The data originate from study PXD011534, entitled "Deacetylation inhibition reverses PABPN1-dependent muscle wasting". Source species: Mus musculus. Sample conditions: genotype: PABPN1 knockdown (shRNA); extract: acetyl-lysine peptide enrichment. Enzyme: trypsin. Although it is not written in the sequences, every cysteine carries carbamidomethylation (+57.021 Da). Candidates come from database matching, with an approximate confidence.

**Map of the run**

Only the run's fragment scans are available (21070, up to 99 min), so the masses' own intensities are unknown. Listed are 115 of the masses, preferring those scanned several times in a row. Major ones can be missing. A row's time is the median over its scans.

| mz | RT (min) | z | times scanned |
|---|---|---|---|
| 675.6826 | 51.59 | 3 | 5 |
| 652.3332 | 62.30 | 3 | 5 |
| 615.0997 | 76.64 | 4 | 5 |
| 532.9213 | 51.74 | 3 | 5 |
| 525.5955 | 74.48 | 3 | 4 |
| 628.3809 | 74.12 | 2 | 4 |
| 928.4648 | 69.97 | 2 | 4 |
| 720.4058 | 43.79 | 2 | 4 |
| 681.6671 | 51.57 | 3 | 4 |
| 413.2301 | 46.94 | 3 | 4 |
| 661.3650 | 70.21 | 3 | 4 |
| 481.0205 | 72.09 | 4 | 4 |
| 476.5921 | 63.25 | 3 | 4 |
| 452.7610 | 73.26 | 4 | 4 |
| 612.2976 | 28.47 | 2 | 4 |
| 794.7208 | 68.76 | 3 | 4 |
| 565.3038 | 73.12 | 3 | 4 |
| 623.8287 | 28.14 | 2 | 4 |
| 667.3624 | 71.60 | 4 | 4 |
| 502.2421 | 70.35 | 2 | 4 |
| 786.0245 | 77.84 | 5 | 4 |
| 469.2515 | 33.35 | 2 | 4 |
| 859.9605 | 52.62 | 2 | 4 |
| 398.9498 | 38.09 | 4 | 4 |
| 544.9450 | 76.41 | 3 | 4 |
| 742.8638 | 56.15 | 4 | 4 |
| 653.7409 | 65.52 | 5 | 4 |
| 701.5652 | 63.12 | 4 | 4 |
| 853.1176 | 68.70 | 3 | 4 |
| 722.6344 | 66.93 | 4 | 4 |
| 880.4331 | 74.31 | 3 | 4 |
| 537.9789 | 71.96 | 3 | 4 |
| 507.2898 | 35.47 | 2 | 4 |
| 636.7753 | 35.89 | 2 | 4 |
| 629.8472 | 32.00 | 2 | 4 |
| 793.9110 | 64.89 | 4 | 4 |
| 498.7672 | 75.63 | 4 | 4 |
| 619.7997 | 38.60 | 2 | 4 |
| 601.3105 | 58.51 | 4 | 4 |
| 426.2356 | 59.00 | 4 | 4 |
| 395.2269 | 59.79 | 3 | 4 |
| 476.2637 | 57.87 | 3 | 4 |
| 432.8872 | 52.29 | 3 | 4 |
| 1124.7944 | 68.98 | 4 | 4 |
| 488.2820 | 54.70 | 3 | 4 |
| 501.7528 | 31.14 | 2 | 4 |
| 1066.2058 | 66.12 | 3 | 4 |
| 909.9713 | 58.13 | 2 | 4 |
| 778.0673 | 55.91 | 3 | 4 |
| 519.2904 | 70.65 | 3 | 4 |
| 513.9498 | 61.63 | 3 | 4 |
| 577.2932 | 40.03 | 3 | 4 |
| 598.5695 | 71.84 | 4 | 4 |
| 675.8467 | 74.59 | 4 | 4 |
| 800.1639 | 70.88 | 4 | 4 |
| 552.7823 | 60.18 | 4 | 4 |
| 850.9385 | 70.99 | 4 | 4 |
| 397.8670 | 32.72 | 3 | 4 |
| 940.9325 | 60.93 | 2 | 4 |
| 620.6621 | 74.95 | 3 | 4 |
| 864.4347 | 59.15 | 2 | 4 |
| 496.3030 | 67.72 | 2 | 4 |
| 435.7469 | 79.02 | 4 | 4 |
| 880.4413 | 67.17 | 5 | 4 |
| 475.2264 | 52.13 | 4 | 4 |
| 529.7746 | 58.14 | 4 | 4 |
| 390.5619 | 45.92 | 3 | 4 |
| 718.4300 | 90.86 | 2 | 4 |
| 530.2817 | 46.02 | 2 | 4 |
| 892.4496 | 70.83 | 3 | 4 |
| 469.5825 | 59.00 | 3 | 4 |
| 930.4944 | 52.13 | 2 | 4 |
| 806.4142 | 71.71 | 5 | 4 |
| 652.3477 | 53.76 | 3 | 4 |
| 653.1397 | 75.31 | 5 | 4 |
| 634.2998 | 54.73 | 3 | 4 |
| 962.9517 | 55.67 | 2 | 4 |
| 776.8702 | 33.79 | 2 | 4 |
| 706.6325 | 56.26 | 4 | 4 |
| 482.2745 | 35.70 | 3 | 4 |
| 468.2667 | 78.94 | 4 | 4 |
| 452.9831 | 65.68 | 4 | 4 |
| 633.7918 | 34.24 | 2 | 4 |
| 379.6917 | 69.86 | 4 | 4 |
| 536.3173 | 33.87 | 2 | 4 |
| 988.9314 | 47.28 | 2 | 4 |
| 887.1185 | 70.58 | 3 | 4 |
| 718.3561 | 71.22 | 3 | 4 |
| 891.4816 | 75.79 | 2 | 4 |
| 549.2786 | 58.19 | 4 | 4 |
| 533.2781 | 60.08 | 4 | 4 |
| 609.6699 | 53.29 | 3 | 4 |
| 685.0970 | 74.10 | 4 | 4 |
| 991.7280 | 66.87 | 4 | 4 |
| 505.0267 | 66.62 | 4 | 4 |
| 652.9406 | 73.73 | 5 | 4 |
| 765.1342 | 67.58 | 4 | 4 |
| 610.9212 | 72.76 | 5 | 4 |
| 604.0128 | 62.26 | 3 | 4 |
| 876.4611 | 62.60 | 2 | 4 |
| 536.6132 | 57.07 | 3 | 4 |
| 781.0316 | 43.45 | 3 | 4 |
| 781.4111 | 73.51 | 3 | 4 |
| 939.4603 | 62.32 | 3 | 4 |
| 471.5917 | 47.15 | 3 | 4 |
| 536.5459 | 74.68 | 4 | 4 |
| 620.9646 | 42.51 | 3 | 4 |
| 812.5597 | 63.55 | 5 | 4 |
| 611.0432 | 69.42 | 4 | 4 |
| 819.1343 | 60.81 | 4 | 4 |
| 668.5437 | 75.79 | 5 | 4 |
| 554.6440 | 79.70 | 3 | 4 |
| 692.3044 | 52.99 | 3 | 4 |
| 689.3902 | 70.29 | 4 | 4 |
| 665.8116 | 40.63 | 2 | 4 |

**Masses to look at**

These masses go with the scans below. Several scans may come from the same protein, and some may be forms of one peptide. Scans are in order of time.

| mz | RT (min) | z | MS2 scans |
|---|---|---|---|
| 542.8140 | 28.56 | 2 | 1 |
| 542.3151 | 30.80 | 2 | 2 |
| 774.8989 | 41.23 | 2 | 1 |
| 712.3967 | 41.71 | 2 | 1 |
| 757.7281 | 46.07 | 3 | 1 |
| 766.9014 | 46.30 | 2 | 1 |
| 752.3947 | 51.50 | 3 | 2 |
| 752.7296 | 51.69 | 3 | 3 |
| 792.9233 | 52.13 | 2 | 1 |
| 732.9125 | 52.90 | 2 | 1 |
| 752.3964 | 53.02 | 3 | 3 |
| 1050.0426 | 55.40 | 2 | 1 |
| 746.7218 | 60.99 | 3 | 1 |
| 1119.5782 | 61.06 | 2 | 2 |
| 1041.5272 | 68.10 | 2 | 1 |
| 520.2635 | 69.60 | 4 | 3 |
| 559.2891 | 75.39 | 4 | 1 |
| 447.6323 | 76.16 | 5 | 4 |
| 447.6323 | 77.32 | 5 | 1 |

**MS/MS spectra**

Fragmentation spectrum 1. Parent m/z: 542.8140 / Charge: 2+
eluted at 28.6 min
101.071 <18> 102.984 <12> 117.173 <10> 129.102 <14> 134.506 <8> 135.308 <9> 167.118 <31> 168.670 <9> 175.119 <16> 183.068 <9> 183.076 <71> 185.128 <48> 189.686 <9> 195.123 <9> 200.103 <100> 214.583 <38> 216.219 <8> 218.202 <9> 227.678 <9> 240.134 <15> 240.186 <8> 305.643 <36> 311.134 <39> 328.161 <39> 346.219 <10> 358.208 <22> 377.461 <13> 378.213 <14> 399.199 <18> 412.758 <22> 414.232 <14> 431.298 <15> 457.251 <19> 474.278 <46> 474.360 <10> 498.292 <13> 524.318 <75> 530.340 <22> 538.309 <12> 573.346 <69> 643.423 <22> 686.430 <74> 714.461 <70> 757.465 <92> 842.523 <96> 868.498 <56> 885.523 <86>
Marked peaks:
ion	m/z
y_1 +R	175.12
y_2 +K(+43.01)	346.22
y_3 +Q	474.28
y_4 +V	573.35
y_5 +L	686.43
y_6 +A	757.47
y_7 +Q	885.52
b_2 +AQ	200.10
b_3 +Q	328.16
b_4 +A	399.20
y_3-NH3	457.25
y_7-NH3	868.50
b_2-NH3	183.08
b_3-NH3	311.13
internal-AL	185.13
immonium Q	101.07
Top hit: AQQALVQK(+43.01)R, 0.90
From: ATP synthase peripheral stalk subunit b, mitochondrial (Atp5pb, Q9CQQ7)

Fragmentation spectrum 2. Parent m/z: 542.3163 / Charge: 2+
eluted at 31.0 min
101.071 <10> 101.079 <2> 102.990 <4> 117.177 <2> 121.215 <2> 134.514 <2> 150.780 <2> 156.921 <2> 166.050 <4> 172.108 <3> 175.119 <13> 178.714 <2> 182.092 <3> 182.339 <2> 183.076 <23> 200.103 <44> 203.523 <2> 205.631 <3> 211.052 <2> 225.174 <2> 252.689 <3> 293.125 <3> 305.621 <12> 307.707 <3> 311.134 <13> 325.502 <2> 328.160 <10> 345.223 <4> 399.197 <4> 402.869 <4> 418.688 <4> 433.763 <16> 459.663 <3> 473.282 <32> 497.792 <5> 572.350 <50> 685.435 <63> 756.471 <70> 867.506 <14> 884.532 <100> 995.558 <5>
Compared with scan 1, the neutral mass is about 1.00 Da lighter. Recurring here: that scan's b_2, b_3, b_4 and y_1. Shifted by that mass: that scan's y_2 to 345.22, y_3 to 473.28, y_4 to 572.35, y_5 to 685.44, y_6 to 756.47.
Marked peaks:
ion	m/z
y_1 +R	175.12
y_2 +K(+42.01)	345.22
y_3 +Q	473.28
y_4 +V	572.35
y_5 +L	685.44
y_6 +A	756.47
y_7 +Q	884.53
b_2 +AQ	200.10
b_3 +Q	328.16
b_4 +A	399.20
y_7-NH3	867.51
y_8-NH3	995.56
b_2-H2O	182.09
b_2-NH3	183.08
b_3-NH3	311.13
a_2	172.11
immonium Q	101.07
Top hit: AQQALVQK(+42.01)R, 0.99
From: ATP synthase peripheral stalk subunit b, mitochondrial (Atp5pb, Q9CQQ7)

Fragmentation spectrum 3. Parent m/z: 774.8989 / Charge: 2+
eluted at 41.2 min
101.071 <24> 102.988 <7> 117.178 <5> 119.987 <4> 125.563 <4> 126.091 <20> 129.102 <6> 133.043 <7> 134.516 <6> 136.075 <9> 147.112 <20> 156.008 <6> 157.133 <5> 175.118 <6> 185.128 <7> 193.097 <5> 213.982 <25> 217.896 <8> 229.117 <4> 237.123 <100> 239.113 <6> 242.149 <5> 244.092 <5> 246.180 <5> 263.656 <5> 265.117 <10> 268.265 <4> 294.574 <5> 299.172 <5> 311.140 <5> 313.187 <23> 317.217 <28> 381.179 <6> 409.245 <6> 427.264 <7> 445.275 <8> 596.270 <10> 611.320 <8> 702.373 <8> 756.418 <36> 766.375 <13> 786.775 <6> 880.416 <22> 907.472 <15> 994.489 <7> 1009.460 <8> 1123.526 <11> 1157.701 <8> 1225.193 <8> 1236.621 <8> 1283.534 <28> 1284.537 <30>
Marked peaks:
ion	m/z
y_1 +K	147.11
y_3 +SM(+15.99)	381.18
y_5 +QS	596.27
y_6 +K(+42.01)	766.38
y_8 +EV	994.49
y_9 +E	1123.53
y_10 +L	1236.62
b_2 +IA	185.13
b_3 +Q	313.19
y_1-H2O	129.10
y_6-CH4SO	702.37
b_4-NH3	409.25
a_2	157.13
immonium Q	101.07
immonium K(ac)-NH3	126.09
Top hit: IAQLEEVK(+42.01)QSSM(+15.99)K, 0.99
From: ATP synthase peripheral stalk subunit b, mitochondrial (Atp5pb, Q9CQQ7)
Probably co-isolated: TYGGCEGPDAMYVK, 2+, precursor 774.33. Ions: y_2 246.18, b_2 265.12, y_5 611.32, y_8 880.42, y_9 1009.46, y_12 1283.53

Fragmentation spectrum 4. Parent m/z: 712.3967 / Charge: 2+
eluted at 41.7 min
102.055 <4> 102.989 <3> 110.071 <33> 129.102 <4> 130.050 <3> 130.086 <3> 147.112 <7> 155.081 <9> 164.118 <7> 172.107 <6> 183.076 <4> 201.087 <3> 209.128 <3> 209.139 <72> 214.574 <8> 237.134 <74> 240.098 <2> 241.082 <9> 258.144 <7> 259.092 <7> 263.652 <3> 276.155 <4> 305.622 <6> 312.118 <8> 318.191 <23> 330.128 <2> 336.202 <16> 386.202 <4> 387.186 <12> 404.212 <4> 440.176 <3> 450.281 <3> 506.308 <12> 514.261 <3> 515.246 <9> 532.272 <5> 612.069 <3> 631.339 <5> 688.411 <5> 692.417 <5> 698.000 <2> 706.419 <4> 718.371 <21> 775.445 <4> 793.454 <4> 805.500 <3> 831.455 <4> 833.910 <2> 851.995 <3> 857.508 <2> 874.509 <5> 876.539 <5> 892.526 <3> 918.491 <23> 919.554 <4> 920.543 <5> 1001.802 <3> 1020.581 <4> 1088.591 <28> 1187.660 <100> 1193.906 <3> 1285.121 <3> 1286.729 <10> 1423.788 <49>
Marked peaks:
ion	m/z
y_1 +K	147.11
y_2 +E	276.16
y_3 +Q	404.21
y_4 +Q	532.27
y_5 +V	631.34
y_6 +S	718.37
y_7 +I	831.46
y_8 +S	918.49
y_9 +K(+42.01)	1088.59
y_10 +V	1187.66
y_11 +V	1286.73
b_2 +HV	237.13
b_3 +V	336.20
b_4 +K(+42.01)	506.31
b_6 +SI	706.42
b_7 +S	793.45
b_8 +V	892.53
b_9 +Q	1020.58
y_1-H2O	129.10
y_1-NH3	130.09
y_2-H2O	258.14
y_3-H2O	386.20
y_3-NH3	387.19
y_4-H2O	514.26
y_4-NH3	515.25
b_3-H2O	318.19
b_6-H2O	688.41
b_7-H2O	775.45
b_8-H2O	874.51
a_2	209.14
precursor	1423.79
immonium E	102.06
immonium H	110.07
Top hit: HVVK(+42.01)SISVQQEK, 0.99
From: ATP synthase peripheral stalk subunit b, mitochondrial (Atp5pb, Q9CQQ7)

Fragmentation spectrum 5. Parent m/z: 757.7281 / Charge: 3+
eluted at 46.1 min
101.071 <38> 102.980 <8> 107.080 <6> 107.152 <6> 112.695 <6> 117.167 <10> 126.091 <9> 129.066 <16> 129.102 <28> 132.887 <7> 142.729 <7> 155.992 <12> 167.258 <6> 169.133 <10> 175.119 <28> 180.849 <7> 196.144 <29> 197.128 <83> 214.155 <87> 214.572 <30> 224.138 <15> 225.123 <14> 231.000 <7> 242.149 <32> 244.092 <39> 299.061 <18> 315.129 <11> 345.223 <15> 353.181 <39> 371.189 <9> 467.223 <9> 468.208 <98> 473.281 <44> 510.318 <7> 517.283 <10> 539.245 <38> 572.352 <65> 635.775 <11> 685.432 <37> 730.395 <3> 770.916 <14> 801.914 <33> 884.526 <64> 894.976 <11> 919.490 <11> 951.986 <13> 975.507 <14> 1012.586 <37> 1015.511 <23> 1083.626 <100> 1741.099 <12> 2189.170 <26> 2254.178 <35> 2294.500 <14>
Against scan 2, this peptide measures about 1187.54 Da heavier. Recurring here: scan 2's y_1, y_2, y_3, y_4, y_5 and y_7.
Marked peaks:
ion	m/z
y_1 +R	175.12
y_2 +K(+42.01)	345.22
y_3 +Q	473.28
y_4 +V	572.35
y_5 +L	685.43
y_7 +QA	884.53
y_8 +Q	1012.59
y_9 +A	1083.63
y_13^2+	801.91
y_17^2+	1015.51
b_2 +QI	242.15
b_2-H2O	224.14
b_2-NH3	225.12
b_3-NH3	353.18
b_4-H2O	467.22
b_4-NH3	468.21
b_5-NH3	539.25
a_1	101.07
a_2	214.16
internal-QD	244.09
internal-QDA	315.13
immonium K(ac)-NH3	126.09
Top hit: QIQDAIDM(+15.99)EKAQQALVQK(+42.01)R, 0.99
From: ATP synthase peripheral stalk subunit b, mitochondrial (Atp5pb, Q9CQQ7)

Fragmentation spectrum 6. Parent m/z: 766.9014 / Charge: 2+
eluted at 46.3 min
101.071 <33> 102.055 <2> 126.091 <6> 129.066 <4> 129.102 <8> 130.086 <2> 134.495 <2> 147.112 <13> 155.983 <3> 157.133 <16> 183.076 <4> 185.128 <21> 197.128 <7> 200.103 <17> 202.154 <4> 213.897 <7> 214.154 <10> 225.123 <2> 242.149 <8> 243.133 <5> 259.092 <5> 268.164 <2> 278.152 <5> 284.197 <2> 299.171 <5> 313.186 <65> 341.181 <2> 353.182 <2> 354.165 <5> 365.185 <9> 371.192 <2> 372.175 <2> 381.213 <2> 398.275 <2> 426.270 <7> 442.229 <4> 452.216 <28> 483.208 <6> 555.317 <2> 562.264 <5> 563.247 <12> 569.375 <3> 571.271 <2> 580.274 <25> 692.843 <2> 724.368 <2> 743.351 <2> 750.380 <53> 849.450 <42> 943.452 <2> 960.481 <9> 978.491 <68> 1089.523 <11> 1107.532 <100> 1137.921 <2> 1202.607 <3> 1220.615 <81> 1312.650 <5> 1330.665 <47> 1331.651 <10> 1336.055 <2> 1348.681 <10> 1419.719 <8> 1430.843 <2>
Compared with scan 3, the neutral mass is about 16.00 Da lighter. Shared peaks include that scan's b_2, b_3 and y_1. Shifted by that mass: that scan's y_3 to 365.19, y_5 to 580.27, y_6 to 750.38, y_8 to 978.49, y_9 to 1107.53.
Marked peaks:
ion	m/z
y_1 +K	147.11
y_2 +M	278.15
y_3 +S	365.19
y_4 +S	452.22
y_5 +Q	580.27
y_6 +K(+42.01)	750.38
y_7 +V	849.45
y_8 +E	978.49
y_9 +E	1107.53
y_10 +L	1220.62
y_11 +Q	1348.68
y_12 +A	1419.72
b_2 +IA	185.13
b_3 +Q	313.19
b_4 +L	426.27
b_5 +E	555.32
y_1-H2O	129.10
y_1-NH3	130.09
y_5-H2O	562.26
y_5-NH3	563.25
y_8-H2O	960.48
y_9-H2O	1089.52
y_10-H2O	1202.61
y_11-H2O	1330.67
y_11-NH3	1331.65
a_2	157.13
a_4	398.28
internal-AQ	200.10
internal-QL-CO	214.15
internal-LE-H2O	225.12
internal-QL	242.15
internal-LE	243.13
internal-EE	259.09
internal-K(+42.01)Q	299.17
internal-QLE-H2O	353.18
internal-LEE-H2O	354.17
internal-QLE	371.19
internal-LEE	372.18
internal-AQLE	442.23
immonium Q	101.07
immonium E	102.06
immonium K(ac)-NH3	126.09
Top hit: IAQLEEVK(+42.01)QSSMK, 0.99
From: ATP synthase peripheral stalk subunit b, mitochondrial (Atp5pb, Q9CQQ7)

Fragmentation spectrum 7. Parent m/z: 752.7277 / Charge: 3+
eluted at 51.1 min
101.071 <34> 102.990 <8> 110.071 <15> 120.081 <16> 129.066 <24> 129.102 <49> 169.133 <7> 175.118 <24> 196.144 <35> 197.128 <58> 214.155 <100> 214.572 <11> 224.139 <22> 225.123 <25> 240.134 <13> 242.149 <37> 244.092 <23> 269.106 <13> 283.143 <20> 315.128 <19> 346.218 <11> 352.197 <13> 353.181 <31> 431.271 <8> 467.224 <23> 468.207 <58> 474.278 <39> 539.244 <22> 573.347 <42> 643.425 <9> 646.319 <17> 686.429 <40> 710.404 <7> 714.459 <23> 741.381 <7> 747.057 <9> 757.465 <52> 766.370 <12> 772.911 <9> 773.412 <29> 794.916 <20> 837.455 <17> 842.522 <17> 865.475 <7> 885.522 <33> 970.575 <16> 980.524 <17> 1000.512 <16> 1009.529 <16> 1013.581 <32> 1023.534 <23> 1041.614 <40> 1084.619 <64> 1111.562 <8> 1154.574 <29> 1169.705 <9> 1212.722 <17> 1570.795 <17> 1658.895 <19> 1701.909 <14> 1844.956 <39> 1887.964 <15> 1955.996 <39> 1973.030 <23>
Against scan 1, the neutral mass is about 1171.55 Da heavier. The peaks in common include scan 1's y_1, y_2, y_3, y_4, y_5, y_6 and y_7.
Marked peaks:
ion	m/z
y_1 +R	175.12
y_2 +K(+43.01)	346.22
y_3 +Q	474.28
y_4 +V	573.35
y_5 +L	686.43
y_6 +A	757.47
y_7 +Q	885.52
y_8 +Q	1013.58
y_9 +A	1084.62
y_10 +K	1212.72
b_2 +QI	242.15
y_13-NH3	1570.80
b_2-H2O	224.14
b_2-NH3	225.12
b_3-H2O	352.20
b_3-NH3	353.18
b_4-H2O	467.22
b_4-NH3	468.21
b_5-NH3	539.24
b_7-H2O	766.37
a_1	101.07
a_2	214.16
precursor-NH3^3+	747.06
internal-QD	244.09
internal-QDA	315.13
Top hit: QIQDAIDMEKAQQALVQK(+43.01)R, 0.90
From: ATP synthase peripheral stalk subunit b, mitochondrial (Atp5pb, Q9CQQ7)

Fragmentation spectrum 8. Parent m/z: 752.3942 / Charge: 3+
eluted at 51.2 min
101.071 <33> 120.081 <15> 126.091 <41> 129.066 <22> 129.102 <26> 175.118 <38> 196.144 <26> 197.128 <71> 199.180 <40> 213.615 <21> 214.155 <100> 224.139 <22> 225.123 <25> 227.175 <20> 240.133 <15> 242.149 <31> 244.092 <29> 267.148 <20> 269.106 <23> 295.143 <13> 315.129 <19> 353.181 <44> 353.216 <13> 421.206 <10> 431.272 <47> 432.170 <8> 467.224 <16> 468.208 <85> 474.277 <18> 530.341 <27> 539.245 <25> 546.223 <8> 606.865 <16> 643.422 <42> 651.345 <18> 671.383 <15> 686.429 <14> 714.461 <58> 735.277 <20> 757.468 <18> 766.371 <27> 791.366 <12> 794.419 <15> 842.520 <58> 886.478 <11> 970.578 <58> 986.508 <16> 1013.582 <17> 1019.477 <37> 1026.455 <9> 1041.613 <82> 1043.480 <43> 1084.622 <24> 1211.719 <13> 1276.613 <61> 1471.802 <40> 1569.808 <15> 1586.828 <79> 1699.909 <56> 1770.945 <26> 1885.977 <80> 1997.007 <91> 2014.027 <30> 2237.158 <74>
Against scan 7, the neutral mass is about 1.00 Da lighter. The peaks in common include scan 7's b_2 and y_1. Shifted by that mass: that scan's y_10 to 1211.72.
Marked peaks:
ion	m/z
y_1 +R	175.12
y_3 +QK	431.27
y_4 +V	530.34
y_5 +L	643.42
y_6 +A	714.46
y_7 +Q	842.52
y_8 +Q	970.58
y_9 +A	1041.61
y_10 +K(+42.01)	1211.72
y_12 +ME	1471.80
y_13 +D	1586.83
y_14 +I	1699.91
y_15 +A	1770.95
y_16 +D	1885.98
y_17 +Q	2014.03
b_2 +QI	242.15
y_13-NH3	1569.81
y_17-NH3	1997.01
b_2-H2O	224.14
b_2-NH3	225.12
b_3-NH3	353.18
b_4-H2O	467.22
b_4-NH3	468.21
b_5-NH3	539.25
b_6-H2O	651.35
b_7-H2O	766.37
b_9-H2O	1026.46
a_1	101.07
a_2	214.16
internal-QD	244.09
internal-QDA	315.13
internal-DMEK(+42.01)	546.22
immonium K(ac)-NH3	126.09
Top hit: QIQDAIDMEK(+42.01)AQQALVQKR, 0.99
From: ATP synthase peripheral stalk subunit b, mitochondrial (Atp5pb, Q9CQQ7)

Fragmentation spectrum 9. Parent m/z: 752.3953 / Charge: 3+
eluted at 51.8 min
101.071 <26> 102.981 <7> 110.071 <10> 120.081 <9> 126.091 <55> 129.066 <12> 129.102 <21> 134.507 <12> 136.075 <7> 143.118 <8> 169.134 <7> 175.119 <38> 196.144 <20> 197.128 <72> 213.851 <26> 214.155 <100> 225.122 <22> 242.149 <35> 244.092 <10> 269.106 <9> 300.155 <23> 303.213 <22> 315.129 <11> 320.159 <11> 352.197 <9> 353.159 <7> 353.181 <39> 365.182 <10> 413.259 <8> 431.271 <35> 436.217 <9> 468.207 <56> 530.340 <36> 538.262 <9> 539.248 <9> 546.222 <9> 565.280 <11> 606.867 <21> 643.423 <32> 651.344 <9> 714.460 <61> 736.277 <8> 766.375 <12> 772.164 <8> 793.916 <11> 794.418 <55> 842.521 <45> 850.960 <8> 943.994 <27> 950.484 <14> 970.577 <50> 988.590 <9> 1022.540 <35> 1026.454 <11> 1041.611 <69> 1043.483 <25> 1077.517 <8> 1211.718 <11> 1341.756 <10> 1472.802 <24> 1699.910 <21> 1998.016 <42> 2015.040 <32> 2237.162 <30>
Same precursor as scan 8. Shared peaks include that scan's y_4, y_5, y_6, y_7, y_8, y_9, y_10 and y_14.
Marked peaks:
ion	m/z
y_1 +R	175.12
y_2 +K	303.21
y_3 +Q	431.27
y_4 +V	530.34
y_5 +L	643.42
y_6 +A	714.46
y_7 +Q	842.52
y_8 +Q	970.58
y_9 +A	1041.61
y_10 +K(+42.01)	1211.72
y_13^2+ +DME	793.92
y_14 +I	1699.91
b_2 +QI	242.15
y_3-H2O	413.26
b_2-NH3	225.12
b_3-H2O	352.20
b_3-NH3	353.18
b_4-NH3	468.21
b_5-H2O	538.26
b_5-NH3	539.25
b_6-H2O	651.34
b_7-H2O	766.38
b_9-H2O	1026.45
a_1	101.07
a_2	214.16
internal-QD	244.09
internal-EK(+42.01)	300.16
internal-QDA	315.13
internal-DMEK(+42.01)	546.22
immonium K(ac)-NH3	126.09
immonium K(ac)	143.12
Top hit: QIQDAIDMEK(+42.01)AQQALVQKR, 0.99
From: ATP synthase peripheral stalk subunit b, mitochondrial (Atp5pb, Q9CQQ7)

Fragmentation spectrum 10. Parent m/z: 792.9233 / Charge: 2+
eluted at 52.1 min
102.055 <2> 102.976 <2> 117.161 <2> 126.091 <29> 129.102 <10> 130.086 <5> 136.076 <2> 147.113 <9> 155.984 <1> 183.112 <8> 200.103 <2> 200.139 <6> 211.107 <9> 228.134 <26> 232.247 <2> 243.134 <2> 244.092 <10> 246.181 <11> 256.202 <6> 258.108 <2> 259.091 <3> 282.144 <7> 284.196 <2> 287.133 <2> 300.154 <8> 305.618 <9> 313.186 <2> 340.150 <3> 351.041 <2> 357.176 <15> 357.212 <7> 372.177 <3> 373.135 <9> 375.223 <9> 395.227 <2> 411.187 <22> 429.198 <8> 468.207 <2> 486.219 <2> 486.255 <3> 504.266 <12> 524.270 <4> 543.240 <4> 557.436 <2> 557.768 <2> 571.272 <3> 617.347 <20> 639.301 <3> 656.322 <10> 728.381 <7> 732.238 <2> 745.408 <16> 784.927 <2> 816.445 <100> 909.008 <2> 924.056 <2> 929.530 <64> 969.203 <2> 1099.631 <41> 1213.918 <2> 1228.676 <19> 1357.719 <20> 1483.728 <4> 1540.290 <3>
Marked peaks:
ion	m/z
y_1 +K	147.11
y_2 +V	246.18
y_3 +E	375.22
y_4 +E	504.27
y_5 +L	617.35
y_6 +Q	745.41
y_7 +A	816.45
y_8 +I	929.53
y_9 +K(+42.01)	1099.63
y_10 +E	1228.68
y_11 +E	1357.72
b_2 +LN	228.13
b_3 +E	357.18
b_4 +E	486.22
b_5 +K(+42.01)	656.32
y_1-H2O	129.10
y_1-NH3	130.09
y_3-H2O	357.21
y_4-H2O	486.26
y_6-NH3	728.38
b_2-NH3	211.11
b_3-NH3	340.15
b_4-H2O	468.21
b_5-NH3	639.30
a_2	200.14
internal-AQ	200.10
internal-LE	243.13
internal-NE	244.09
internal-K(+42.01)I-CO	256.20
internal-EE	259.09
internal-EK(+42.01)-H2O	282.14
internal-K(+42.01)I	284.20
internal-EK(+42.01)	300.15
internal-IAQ	313.19
internal-LEE	372.18
internal-NEE	373.14
internal-EEK(+42.01)-H2O	411.19
internal-EEK(+42.01)	429.20
internal-NEEK(+42.01)	543.24
immonium E	102.06
immonium K(ac)-NH3	126.09
Top hit: LNEEK(+42.01)IAQLEEVK, 0.99
From: ATP synthase peripheral stalk subunit b, mitochondrial (Atp5pb, Q9CQQ7)

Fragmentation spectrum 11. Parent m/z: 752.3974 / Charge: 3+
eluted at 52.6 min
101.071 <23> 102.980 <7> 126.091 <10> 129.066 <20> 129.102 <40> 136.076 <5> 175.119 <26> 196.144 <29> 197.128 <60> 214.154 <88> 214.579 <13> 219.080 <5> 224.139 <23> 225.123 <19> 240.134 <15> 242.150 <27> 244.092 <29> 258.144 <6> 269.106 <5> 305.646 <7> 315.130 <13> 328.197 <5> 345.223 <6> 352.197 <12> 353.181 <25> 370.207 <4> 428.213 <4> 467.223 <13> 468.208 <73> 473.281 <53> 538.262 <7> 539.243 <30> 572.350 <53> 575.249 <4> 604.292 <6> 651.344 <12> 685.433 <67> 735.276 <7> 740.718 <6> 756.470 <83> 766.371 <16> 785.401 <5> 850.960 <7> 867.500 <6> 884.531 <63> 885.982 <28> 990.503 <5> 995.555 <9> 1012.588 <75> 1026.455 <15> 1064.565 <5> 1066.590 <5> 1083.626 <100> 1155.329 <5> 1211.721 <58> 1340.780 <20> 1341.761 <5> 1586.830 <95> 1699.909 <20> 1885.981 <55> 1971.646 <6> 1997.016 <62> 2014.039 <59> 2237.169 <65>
The same precursor as scan 9. A modification may sit on another residue here, which would move the fragments between the two sites. The peaks in common include scan 9's b_2, y_1, y_10 and y_14.
Marked peaks:
ion	m/z
y_1 +R	175.12
y_2 +K(+42.01)	345.22
y_3 +Q	473.28
y_4 +V	572.35
y_5 +L	685.43
y_6 +A	756.47
y_7 +Q	884.53
y_8 +Q	1012.59
y_9 +A	1083.63
y_10 +K	1211.72
y_13 +DME	1586.83
y_14 +I	1699.91
y_15^2+ +A	885.98
y_16 +D	1885.98
y_17 +Q	2014.04
b_2 +QI	242.15
b_3 +Q	370.21
y_2-NH3	328.20
y_7-NH3	867.50
y_8-NH3	995.56
y_9-NH3	1066.59
y_13-NH3^2+	785.40
y_17-NH3	1997.02
b_2-H2O	224.14
b_2-NH3	225.12
b_3-H2O	352.20
b_3-NH3	353.18
b_4-H2O	467.22
b_4-NH3	468.21
b_5-H2O	538.26
b_5-NH3	539.24
b_6-H2O	651.34
b_7-H2O	766.37
b_9-H2O	1026.46
a_1	101.07
a_2	214.15
internal-EK-H2O	240.13
internal-QD	244.09
internal-EK	258.14
internal-QDA	315.13
internal-IQDA	428.21
immonium K(ac)-NH3	126.09
Top hit: QIQDAIDMEKAQQALVQK(+42.01)R, 0.99
From: ATP synthase peripheral stalk subunit b, mitochondrial (Atp5pb, Q9CQQ7)

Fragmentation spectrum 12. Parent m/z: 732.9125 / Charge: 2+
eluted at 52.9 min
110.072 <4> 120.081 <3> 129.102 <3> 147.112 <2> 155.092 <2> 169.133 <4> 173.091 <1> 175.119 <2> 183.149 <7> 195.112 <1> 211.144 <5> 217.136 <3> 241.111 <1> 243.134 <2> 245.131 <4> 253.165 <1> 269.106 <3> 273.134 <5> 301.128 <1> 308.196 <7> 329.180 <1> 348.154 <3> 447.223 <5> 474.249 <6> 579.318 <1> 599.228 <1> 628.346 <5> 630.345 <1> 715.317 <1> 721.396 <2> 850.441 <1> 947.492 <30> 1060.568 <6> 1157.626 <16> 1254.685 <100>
Marked peaks:
ion	m/z
y_1 +R	175.12
y_6	721.40
y_7 +E	850.44
y_8 +P	947.49
y_8^2+	474.25
y_9 +L	1060.57
y_10 +P	1157.63
y_10^2+	579.32
y_11 +P	1254.69
b_2 +PL	211.14
b_3 +P	308.20
a_2	183.15
internal-PP	195.11
Top hit: PLPPLPEYGGK(+42.01)VR, 0.99
From: ATP synthase peripheral stalk subunit b, mitochondrial (Atp5pb, Q9CQQ7)

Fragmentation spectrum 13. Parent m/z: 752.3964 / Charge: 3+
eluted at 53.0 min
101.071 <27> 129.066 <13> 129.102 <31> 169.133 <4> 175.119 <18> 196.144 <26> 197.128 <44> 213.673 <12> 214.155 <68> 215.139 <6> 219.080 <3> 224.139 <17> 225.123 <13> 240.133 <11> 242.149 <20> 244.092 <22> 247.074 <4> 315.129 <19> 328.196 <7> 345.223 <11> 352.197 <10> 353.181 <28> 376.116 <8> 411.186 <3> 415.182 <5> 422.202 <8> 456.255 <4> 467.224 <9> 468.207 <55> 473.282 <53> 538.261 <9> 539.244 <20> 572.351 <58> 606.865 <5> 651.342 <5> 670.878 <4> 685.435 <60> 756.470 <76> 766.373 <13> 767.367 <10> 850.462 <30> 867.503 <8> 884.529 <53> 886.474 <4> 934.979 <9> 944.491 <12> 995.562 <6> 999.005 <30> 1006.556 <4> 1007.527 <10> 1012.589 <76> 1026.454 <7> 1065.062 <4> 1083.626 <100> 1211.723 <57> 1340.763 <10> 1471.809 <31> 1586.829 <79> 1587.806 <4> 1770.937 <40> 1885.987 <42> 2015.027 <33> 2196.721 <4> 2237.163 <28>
Same precursor as scan 11 and at about the same time. Recurring here: scan 11's y_5, y_6, y_7, y_8, y_9, y_10, y_13 and y_16.
Marked peaks:
ion	m/z
y_1 +R	175.12
y_2 +K(+42.01)	345.22
y_3 +Q	473.28
y_4 +V	572.35
y_5 +L	685.44
y_6 +A	756.47
y_7 +Q	884.53
y_8 +Q	1012.59
y_9 +A	1083.63
y_10 +K	1211.72
y_11 +E	1340.76
y_12 +M	1471.81
y_13 +D	1586.83
y_14^2+ +I	850.46
y_15 +A	1770.94
y_16 +D	1885.99
y_17^2+ +Q	1007.53
b_2 +QI	242.15
y_2-NH3	328.20
y_3-NH3	456.26
y_7-NH3	867.50
y_8-NH3	995.56
y_16-NH3^2+	934.98
y_17-NH3^2+	999.01
b_2-H2O	224.14
b_2-NH3	225.12
b_3-H2O	352.20
b_3-NH3	353.18
b_4-H2O	467.22
b_4-NH3	468.21
b_5-H2O	538.26
b_5-NH3	539.24
b_6-H2O	651.34
b_7-H2O	766.37
b_9-H2O	1026.45
a_1	101.07
a_2	214.16
internal-DM-CO	219.08
internal-QD	244.09
internal-DM	247.07
internal-QDA	315.13
internal-DME	376.12
internal-DAID	415.18
Top hit: QIQDAIDMEKAQQALVQK(+42.01)R, 0.99
From: ATP synthase peripheral stalk subunit b, mitochondrial (Atp5pb, Q9CQQ7)

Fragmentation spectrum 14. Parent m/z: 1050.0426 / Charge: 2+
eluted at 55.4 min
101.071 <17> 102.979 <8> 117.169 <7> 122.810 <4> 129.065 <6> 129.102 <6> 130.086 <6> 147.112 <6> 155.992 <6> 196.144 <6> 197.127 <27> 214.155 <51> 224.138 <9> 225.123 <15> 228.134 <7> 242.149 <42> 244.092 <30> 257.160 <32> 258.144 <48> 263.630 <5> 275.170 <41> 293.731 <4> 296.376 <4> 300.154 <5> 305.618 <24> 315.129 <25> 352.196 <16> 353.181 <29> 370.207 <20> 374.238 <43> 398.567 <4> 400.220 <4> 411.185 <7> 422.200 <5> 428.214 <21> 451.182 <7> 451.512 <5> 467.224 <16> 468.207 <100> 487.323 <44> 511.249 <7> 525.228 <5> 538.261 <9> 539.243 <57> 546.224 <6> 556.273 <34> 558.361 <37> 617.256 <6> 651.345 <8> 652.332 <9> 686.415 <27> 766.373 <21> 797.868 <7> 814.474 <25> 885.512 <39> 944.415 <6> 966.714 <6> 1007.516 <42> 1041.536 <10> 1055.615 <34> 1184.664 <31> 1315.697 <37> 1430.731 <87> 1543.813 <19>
Against scan 8, the neutral mass is about 156.09 Da lighter. The peaks in common include that scan's b_2. Moved by the same mass: scan 8's y_5 to 487.32 (y_4 here), y_6 to 558.36 (y_5 here), y_7 to 686.42 (y_6 here), y_8 to 814.47 (y_7 here), y_9 to 885.51 (y_8 here).
Marked peaks:
ion	m/z
y_1 +K	147.11
y_2 +Q	275.17
y_3 +V	374.24
y_4 +L	487.32
y_5 +A	558.36
y_6 +Q	686.42
y_7 +Q	814.47
y_8 +A	885.51
y_9 +K(+42.01)	1055.62
y_10 +E	1184.66
y_11 +M	1315.70
y_12 +D	1430.73
y_13 +I	1543.81
b_2 +QI	242.15
b_3 +Q	370.21
b_5 +DA	556.27
y_1-H2O	129.10
y_1-NH3	130.09
y_2-H2O	257.16
y_2-NH3	258.14
b_2-H2O	224.14
b_2-NH3	225.12
b_3-H2O	352.20
b_3-NH3	353.18
b_4-H2O	467.22
b_4-NH3	468.21
b_5-H2O	538.26
b_5-NH3	539.24
b_6-H2O	651.35
b_6-NH3	652.33
b_7-H2O	766.37
b_14-H2O^2+	797.87
a_1	101.07
a_2	214.16
precursor-NH3^2+	1041.54
internal-VQ	228.13
internal-QD	244.09
internal-EK(+42.01)	300.15
internal-QDA	315.13
internal-IQDA	428.21
internal-DMEK(+42.01)	546.22
Top hit: QIQDAIDMEK(+42.01)AQQALVQK, 0.99
From: ATP synthase peripheral stalk subunit b, mitochondrial (Atp5pb, Q9CQQ7)

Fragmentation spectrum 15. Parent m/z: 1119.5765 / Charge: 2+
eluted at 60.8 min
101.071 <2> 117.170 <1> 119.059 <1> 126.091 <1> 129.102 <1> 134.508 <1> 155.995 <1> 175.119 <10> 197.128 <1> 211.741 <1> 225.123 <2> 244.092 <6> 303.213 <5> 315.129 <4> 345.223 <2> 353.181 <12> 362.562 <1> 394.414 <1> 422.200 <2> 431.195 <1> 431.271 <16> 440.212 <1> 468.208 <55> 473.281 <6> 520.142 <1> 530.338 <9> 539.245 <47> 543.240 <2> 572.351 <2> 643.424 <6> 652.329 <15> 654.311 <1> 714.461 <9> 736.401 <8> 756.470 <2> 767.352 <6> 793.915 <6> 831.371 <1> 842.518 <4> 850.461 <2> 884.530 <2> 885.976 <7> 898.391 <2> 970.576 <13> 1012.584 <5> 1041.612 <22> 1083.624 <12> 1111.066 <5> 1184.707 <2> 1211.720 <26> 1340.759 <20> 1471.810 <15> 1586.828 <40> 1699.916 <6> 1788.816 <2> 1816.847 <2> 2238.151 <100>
Compared with scan 8, this peptide measures about 17.02 Da lighter. Shared peaks include that scan's y_6, y_7, y_8, y_9, y_10, y_12, y_13 and y_14. Moved by the same mass: scan 8's b_2 to 225.12.
Marked peaks:
ion	m/z
y_1 +R	175.12
y_2 +K	303.21
y_3 +Q	431.27
y_4 +V	530.34
y_5 +L	643.42
y_6 +A	714.46
y_7 +Q	842.52
y_8 +Q	970.58
y_9 +A	1041.61
y_10 +K(+42.01)	1211.72
y_11 +E	1340.76
y_12 +M	1471.81
y_12^2+	736.40
y_13 +D	1586.83
y_13^2+	793.92
y_14 +I	1699.92
y_14^2+	850.46
y_15^2+ +A	885.98
b_2 +(-17.03)-QI	225.12
b_3 +Q	353.18
b_4 +D	468.21
b_5 +A	539.25
b_6 +I	652.33
b_7 +D	767.35
b_8 +M	898.39
a_2	197.13
a_4	440.21
precursor-NH3^2+	1111.07
precursor	2238.15
internal-QD	244.09
internal-QDA	315.13
internal-MEK(+42.01)	431.20
immonium Q	101.07
immonium K(ac)-NH3	126.09
Top hit: (-17.03)-QIQDAIDMEK(+42.01)AQQALVQKR, 0.99
From: ATP synthase peripheral stalk subunit b, mitochondrial (Atp5pb, Q9CQQ7)

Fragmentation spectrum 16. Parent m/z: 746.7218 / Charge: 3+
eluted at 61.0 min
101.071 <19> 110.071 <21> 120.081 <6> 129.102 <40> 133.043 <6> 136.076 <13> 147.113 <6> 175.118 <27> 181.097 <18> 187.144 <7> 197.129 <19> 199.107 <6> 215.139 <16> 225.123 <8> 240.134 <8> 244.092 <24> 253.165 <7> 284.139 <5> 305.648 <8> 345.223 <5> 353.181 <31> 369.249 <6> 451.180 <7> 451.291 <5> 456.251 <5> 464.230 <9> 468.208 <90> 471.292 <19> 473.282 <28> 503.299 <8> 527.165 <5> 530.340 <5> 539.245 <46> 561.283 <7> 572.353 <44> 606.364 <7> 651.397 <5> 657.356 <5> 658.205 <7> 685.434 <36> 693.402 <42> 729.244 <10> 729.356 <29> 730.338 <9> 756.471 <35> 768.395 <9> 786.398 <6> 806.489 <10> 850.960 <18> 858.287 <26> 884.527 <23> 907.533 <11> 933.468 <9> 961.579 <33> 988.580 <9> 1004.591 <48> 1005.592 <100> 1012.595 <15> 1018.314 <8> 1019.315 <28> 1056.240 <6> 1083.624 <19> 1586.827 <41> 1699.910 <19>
The same neutral mass as scan 15, in a different charge state and at about the same time. A modification may sit on another residue here, which would move the fragments between the two sites. Recurring here: that scan's b_2, b_3, b_4, b_5, y_1, y_13 and y_14.
Marked peaks:
ion	m/z
y_1 +R	175.12
y_2 +K(+42.01)	345.22
y_3 +Q	473.28
y_4 +V	572.35
y_5 +L	685.43
y_6 +A	756.47
y_7 +Q	884.53
y_8 +Q	1012.60
y_9 +A	1083.62
y_10^2+ +K	606.36
y_13 +DME	1586.83
y_14 +I	1699.91
b_2 +(-17.03)-QI	225.12
b_3 +Q	353.18
b_4 +D	468.21
b_5 +A	539.25
y_3-NH3	456.25
b_4-NH3	451.18
a_2	197.13
internal-QD	244.09
immonium Q	101.07
Top hit: (-17.03)-QIQDAIDMEKAQQALVQK(+42.01)R, 0.99
From: ATP synthase peripheral stalk subunit b, mitochondrial (Atp5pb, Q9CQQ7)

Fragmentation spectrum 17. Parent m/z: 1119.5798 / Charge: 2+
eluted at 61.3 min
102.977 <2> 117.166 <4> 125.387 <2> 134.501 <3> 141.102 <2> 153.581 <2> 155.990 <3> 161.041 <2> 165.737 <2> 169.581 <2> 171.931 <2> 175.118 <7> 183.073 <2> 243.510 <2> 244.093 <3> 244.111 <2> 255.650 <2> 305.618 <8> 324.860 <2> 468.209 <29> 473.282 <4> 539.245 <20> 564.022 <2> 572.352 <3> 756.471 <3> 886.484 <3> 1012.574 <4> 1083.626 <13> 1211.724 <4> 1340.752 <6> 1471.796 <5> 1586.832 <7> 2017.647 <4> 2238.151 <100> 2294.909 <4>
Same neutral mass as scan 16, at another charge and at about the same time. The peaks in common include that scan's b_5, y_1, y_3, y_4, y_6, y_8, y_9 and y_13.
Marked peaks:
ion	m/z
y_1 +R	175.12
y_3 +QK(+42.01)	473.28
y_4 +V	572.35
y_6 +AL	756.47
y_8 +QQ	1012.57
y_9 +A	1083.63
y_10 +K	1211.72
y_11 +E	1340.75
y_12 +M	1471.80
y_13 +D	1586.83
b_4	468.21
b_5 +A	539.25
precursor	2238.15
Top hit: (-17.03)-QIQDAIDMEKAQQALVQK(+42.01)R, 0.99
From: ATP synthase peripheral stalk subunit b, mitochondrial (Atp5pb, Q9CQQ7)

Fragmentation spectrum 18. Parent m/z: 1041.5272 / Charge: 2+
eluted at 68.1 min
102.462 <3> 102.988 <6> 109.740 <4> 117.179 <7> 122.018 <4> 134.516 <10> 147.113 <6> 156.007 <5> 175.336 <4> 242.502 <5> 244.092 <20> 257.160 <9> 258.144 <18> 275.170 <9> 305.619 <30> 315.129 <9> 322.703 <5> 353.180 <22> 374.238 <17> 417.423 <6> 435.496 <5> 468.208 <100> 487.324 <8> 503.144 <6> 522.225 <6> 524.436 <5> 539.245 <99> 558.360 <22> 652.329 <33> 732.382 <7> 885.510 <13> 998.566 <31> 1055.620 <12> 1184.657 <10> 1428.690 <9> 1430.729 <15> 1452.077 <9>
Relative to scan 14, the neutral mass is about 17.03 Da lighter. Shared peaks include that scan's y_2, y_3, y_4, y_5, y_8, y_9, y_10 and y_12. Shifted by that mass: that scan's b_3 to 353.18, b_5 to 539.25.
Marked peaks:
ion	m/z
y_1 +K	147.11
y_2 +Q	275.17
y_3 +V	374.24
y_4 +L	487.32
y_5 +A	558.36
y_8 +AQQ	885.51
y_9 +K(+42.01)	1055.62
y_10 +E	1184.66
y_12 +DM	1430.73
b_3 +(-17.03)-QIQ	353.18
b_4 +D	468.21
b_5 +A	539.25
b_6 +I	652.33
y_2-H2O	257.16
y_2-NH3	258.14
b_5-NH3	522.23
internal-QD	244.09
internal-QDA	315.13
Top hit: (-17.03)-QIQDAIDMEK(+42.01)AQQALVQK, 0.99
From: ATP synthase peripheral stalk subunit b, mitochondrial (Atp5pb, Q9CQQ7)

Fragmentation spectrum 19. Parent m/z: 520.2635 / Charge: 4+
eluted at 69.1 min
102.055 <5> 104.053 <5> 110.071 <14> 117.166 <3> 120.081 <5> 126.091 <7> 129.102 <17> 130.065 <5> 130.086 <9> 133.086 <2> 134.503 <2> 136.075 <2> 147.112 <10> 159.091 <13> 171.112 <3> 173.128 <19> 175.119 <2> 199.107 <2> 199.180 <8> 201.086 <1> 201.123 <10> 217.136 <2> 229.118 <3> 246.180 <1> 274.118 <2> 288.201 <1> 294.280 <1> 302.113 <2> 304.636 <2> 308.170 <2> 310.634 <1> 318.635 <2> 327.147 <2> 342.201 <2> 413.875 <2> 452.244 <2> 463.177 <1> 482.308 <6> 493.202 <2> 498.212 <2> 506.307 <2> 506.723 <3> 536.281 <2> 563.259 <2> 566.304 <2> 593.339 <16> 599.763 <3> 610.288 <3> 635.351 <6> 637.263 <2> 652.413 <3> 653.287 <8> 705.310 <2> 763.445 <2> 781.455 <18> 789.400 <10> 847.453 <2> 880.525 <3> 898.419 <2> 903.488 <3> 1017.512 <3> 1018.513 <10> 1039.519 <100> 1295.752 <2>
Marked peaks:
ion	m/z
y_1 +K	147.11
y_2 +V	246.18
y_3^2+ +V	173.13
y_4 +H	482.31
y_5 +K(+42.01)	652.41
y_6 +E	781.46
y_7 +V	880.53
b_5	653.29
b_5^2+	327.15
b_8^2+ +MID	506.72
b_9^2+ +W	599.76
y_1-H2O	129.10
y_1-NH3	130.09
y_6-H2O	763.45
b_5-NH3^2+	318.64
b_11-NH3^2+	705.31
precursor^2+	1039.52
internal-K(+42.01)HVV	506.31
internal-VEK(+42.01)H	536.28
immonium E	102.06
immonium M	104.05
immonium H	110.07
immonium K(ac)-NH3	126.09
immonium W	159.09
Top hit: KEEEHMIDWVEK(+42.01)HVVK, 0.99
From: ATP synthase peripheral stalk subunit b, mitochondrial (Atp5pb, Q9CQQ7)

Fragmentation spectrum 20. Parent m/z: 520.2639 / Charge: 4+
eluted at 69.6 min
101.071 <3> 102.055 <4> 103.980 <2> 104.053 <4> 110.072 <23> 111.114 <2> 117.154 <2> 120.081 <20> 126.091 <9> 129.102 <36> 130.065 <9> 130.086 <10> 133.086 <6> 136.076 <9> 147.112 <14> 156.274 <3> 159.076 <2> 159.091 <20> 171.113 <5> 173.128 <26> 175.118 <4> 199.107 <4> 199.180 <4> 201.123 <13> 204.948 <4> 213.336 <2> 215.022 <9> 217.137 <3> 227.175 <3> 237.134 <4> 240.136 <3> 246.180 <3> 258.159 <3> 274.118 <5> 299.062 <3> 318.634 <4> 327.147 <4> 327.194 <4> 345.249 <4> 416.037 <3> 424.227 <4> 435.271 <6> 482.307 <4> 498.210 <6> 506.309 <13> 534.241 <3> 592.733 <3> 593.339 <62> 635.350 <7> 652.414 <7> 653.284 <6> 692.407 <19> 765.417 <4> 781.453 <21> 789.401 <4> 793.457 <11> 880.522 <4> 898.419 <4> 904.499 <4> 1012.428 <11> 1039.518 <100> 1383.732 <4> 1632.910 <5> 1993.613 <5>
The same precursor as scan 19 and at about the same time. Recurring here: that scan's b_5^2+, y_1, y_2, y_3^2+, y_4, y_5, y_6 and y_7.
Marked peaks:
ion	m/z
y_1 +K	147.11
y_2 +V	246.18
y_3 +V	345.25
y_3^2+	173.13
y_4 +H	482.31
y_5 +K(+42.01)	652.41
y_6 +E	781.45
y_7 +V	880.52
b_5	653.28
b_5^2+	327.15
b_8 +MID	1012.43
y_1-H2O	129.10
y_1-NH3	130.09
b_2-H2O	240.14
b_5-NH3^2+	318.63
precursor^2+	1039.52
immonium E	102.06
immonium M	104.05
immonium H	110.07
immonium K(ac)-NH3	126.09
immonium W	159.09
Top hit: KEEEHMIDWVEK(+42.01)HVVK, 0.99
From: ATP synthase peripheral stalk subunit b, mitochondrial (Atp5pb, Q9CQQ7)
Probably co-isolated: KKGSSFQTVSALFR, 3+, precursor 519.29. Ions: y_1 175.12, y_3 435.27, y_4 506.31, y_5 593.34, b_6 635.35, y_6 692.41, y_7 793.46

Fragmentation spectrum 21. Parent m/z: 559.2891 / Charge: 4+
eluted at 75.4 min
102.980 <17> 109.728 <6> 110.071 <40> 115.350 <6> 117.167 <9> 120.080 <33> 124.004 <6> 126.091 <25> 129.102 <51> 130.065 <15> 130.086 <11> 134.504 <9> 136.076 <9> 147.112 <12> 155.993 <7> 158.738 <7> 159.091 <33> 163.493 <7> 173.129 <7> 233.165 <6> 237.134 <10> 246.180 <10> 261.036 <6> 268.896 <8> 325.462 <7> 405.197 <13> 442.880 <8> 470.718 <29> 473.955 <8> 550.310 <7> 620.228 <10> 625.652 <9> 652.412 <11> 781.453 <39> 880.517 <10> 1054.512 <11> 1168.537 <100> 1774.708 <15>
Compared with scan 20, the neutral mass is about 156.10 Da heavier. The peaks in common include scan 20's y_1, y_2, y_3^2+, y_5, y_6 and y_7. Shifted by that mass, divided by the ion's charge: that scan's b_5^2+ to 405.20 (b_6^2+ here), b_8 to 1168.54 (b_9 here).
Marked peaks:
ion	m/z
y_1 +K	147.11
y_2 +V	246.18
y_3^2+ +V	173.13
y_5 +K(+42.01)H	652.41
y_6 +E	781.45
y_7 +V	880.52
b_6^2+	405.20
b_7^2+ +M	470.72
b_9 +ID	1168.54
y_1-H2O	129.10
y_1-NH3	130.09
internal-HV	237.13
immonium H	110.07
immonium K(ac)-NH3	126.09
immonium W	159.09
Top hit: RKEEEHMIDWVEK(+42.01)HVVK, 0.99
From: ATP synthase peripheral stalk subunit b, mitochondrial (Atp5pb, Q9CQQ7)

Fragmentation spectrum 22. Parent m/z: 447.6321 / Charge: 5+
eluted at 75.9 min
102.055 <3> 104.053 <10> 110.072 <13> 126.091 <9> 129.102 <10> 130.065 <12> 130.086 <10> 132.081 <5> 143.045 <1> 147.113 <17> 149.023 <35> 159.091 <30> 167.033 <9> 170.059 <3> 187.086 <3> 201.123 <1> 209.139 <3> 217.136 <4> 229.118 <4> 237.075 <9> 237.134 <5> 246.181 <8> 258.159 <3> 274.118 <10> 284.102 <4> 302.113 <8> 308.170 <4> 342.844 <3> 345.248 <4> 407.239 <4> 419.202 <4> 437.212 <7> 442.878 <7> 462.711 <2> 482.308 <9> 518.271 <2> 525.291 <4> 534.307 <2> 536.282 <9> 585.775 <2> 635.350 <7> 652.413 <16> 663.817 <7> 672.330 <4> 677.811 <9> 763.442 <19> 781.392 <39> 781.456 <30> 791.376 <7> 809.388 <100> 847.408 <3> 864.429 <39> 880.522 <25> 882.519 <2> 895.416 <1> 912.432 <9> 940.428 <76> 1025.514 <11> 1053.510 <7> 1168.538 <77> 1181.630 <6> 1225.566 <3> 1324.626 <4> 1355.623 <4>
Same neutral mass as scan 21, in a different charge state. Recurring here: that scan's b_9, y_1, y_2, y_5, y_6 and y_7.
Marked peaks:
ion	m/z
y_1 +K	147.11
y_2 +V	246.18
y_3 +V	345.25
y_4 +H	482.31
y_5 +K(+42.01)	652.41
y_6 +E	781.46
y_7 +V	880.52
y_9 +DW	1181.63
b_5	672.33
b_6 +H	809.39
b_7 +M	940.43
b_8 +I	1053.51
b_9 +D	1168.54
b_10^2+ +W	677.81
y_1-H2O	129.10
y_1-NH3	130.09
y_6-H2O	763.44
y_8-NH3^2+	525.29
b_6-H2O	791.38
a_6	781.39
a_7	912.43
a_8	1025.51
internal-ID-CO	201.12
internal-HV-CO	209.14
internal-ID	229.12
internal-HV	237.13
internal-DW-CO	274.12
internal-DW	302.11
internal-K(+42.01)H	308.17
internal-K(+42.01)HV	407.24
internal-EK(+42.01)H-H2O	419.20
internal-EK(+42.01)H	437.21
internal-VEK(+42.01)H	536.28
immonium E	102.06
immonium M	104.05
immonium H	110.07
immonium K(ac)-NH3	126.09
immonium W	159.09
Top hit: RKEEEHMIDWVEK(+42.01)HVVK, 0.99
From: ATP synthase peripheral stalk subunit b, mitochondrial (Atp5pb, Q9CQQ7)

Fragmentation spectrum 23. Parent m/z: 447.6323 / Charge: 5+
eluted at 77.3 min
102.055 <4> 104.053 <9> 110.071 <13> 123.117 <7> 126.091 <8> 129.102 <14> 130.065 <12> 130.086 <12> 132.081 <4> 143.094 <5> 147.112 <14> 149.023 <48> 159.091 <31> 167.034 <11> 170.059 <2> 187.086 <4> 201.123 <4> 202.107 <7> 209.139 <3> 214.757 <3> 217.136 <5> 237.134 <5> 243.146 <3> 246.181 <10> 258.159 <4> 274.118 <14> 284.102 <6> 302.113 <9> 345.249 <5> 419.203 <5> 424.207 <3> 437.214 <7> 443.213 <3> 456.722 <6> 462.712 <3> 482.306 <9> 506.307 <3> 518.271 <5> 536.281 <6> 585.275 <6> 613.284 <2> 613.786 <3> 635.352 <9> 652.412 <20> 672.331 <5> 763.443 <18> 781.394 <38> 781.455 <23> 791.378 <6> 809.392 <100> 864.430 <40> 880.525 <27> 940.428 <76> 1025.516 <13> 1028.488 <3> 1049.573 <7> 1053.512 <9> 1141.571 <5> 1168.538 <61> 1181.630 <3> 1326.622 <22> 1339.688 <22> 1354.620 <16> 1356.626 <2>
The same precursor as scan 22. The peaks in common include scan 22's y_1, y_2, y_3, y_4, y_5, y_6, y_7 and y_9.
Marked peaks:
ion	m/z
y_1 +K	147.11
y_2 +V	246.18
y_3 +V	345.25
y_4 +H	482.31
y_5 +K(+42.01)	652.41
y_6 +E	781.46
y_7 +V	880.53
y_9 +DW	1181.63
b_5	672.33
b_6 +H	809.39
b_7 +M	940.43
b_8 +I	1053.51
b_9 +D	1168.54
b_10 +W	1354.62
y_1-H2O	129.10
y_1-NH3	130.09
y_6-H2O	763.44
y_8-NH3	1049.57
b_6-H2O	791.38
a_6	781.39
a_8	1025.52
a_10	1326.62
internal-HV-CO	209.14
internal-HV	237.13
internal-DW-CO	274.12
internal-DW	302.11
internal-EK(+42.01)H-H2O	419.20
internal-EK(+42.01)H	437.21
internal-K(+42.01)HVV	506.31
internal-VEK(+42.01)H	536.28
immonium E	102.06
immonium M	104.05
immonium H	110.07
immonium K(ac)-NH3	126.09
immonium W	159.09
Top hit: RKEEEHMIDWVEK(+42.01)HVVK, 0.99
From: ATP synthase peripheral stalk subunit b, mitochondrial (Atp5pb, Q9CQQ7)

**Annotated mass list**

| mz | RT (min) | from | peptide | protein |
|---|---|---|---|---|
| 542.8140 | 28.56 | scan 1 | AQQALVQK(+43.01)R | Atp5pb |
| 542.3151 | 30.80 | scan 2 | AQQALVQK(+42.01)R | Atp5pb |
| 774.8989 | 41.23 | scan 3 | IAQLEEVK(+42.01)QSSM(+15.99)K | Atp5pb |
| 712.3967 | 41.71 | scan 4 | HVVK(+42.01)SISVQQEK | Atp5pb |
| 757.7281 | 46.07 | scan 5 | QIQDAIDM(+15.99)EKAQQALVQK(+42.01)R | Atp5pb |
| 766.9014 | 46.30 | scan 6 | IAQLEEVK(+42.01)QSSMK | Atp5pb |
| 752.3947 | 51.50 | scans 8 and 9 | QIQDAIDMEK(+42.01)AQQALVQKR | Atp5pb |
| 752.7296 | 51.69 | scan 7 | QIQDAIDMEKAQQALVQK(+43.01)R | Atp5pb |
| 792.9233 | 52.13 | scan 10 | LNEEK(+42.01)IAQLEEVK | Atp5pb |
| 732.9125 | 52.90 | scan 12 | PLPPLPEYGGK(+42.01)VR | Atp5pb |
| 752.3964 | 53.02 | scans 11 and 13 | QIQDAIDMEKAQQALVQK(+42.01)R | Atp5pb |
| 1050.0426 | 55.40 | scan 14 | QIQDAIDMEK(+42.01)AQQALVQK | Atp5pb |
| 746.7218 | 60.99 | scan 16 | (-17.03)-QIQDAIDMEKAQQALVQK(+42.01)R | Atp5pb |
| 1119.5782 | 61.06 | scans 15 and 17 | (-17.03)-QIQDAIDMEK(+42.01)AQQALVQKR | Atp5pb |
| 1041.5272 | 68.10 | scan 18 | (-17.03)-QIQDAIDMEK(+42.01)AQQALVQK | Atp5pb |
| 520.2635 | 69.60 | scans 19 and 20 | KEEEHMIDWVEK(+42.01)HVVK | Atp5pb |
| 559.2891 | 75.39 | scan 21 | RKEEEHMIDWVEK(+42.01)HVVK | Atp5pb |
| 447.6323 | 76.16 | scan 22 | RKEEEHMIDWVEK(+42.01)HVVK | Atp5pb |
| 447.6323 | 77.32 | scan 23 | RKEEEHMIDWVEK(+42.01)HVVK | Atp5pb |

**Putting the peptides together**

- Scans 1, 2, 3, 4, 5, 6, 7, 8, 9, 10, 11, 12, 13, 14, 15, 16, 17, 18, 19, 20, 21, 22 and 23: 9 peptides of ATP synthase peripheral stalk subunit b, mitochondrial (Atp5pb, Q9CQQ7). These scans cover residues 43-55, 127-163 and 209-233 of its 256 residues.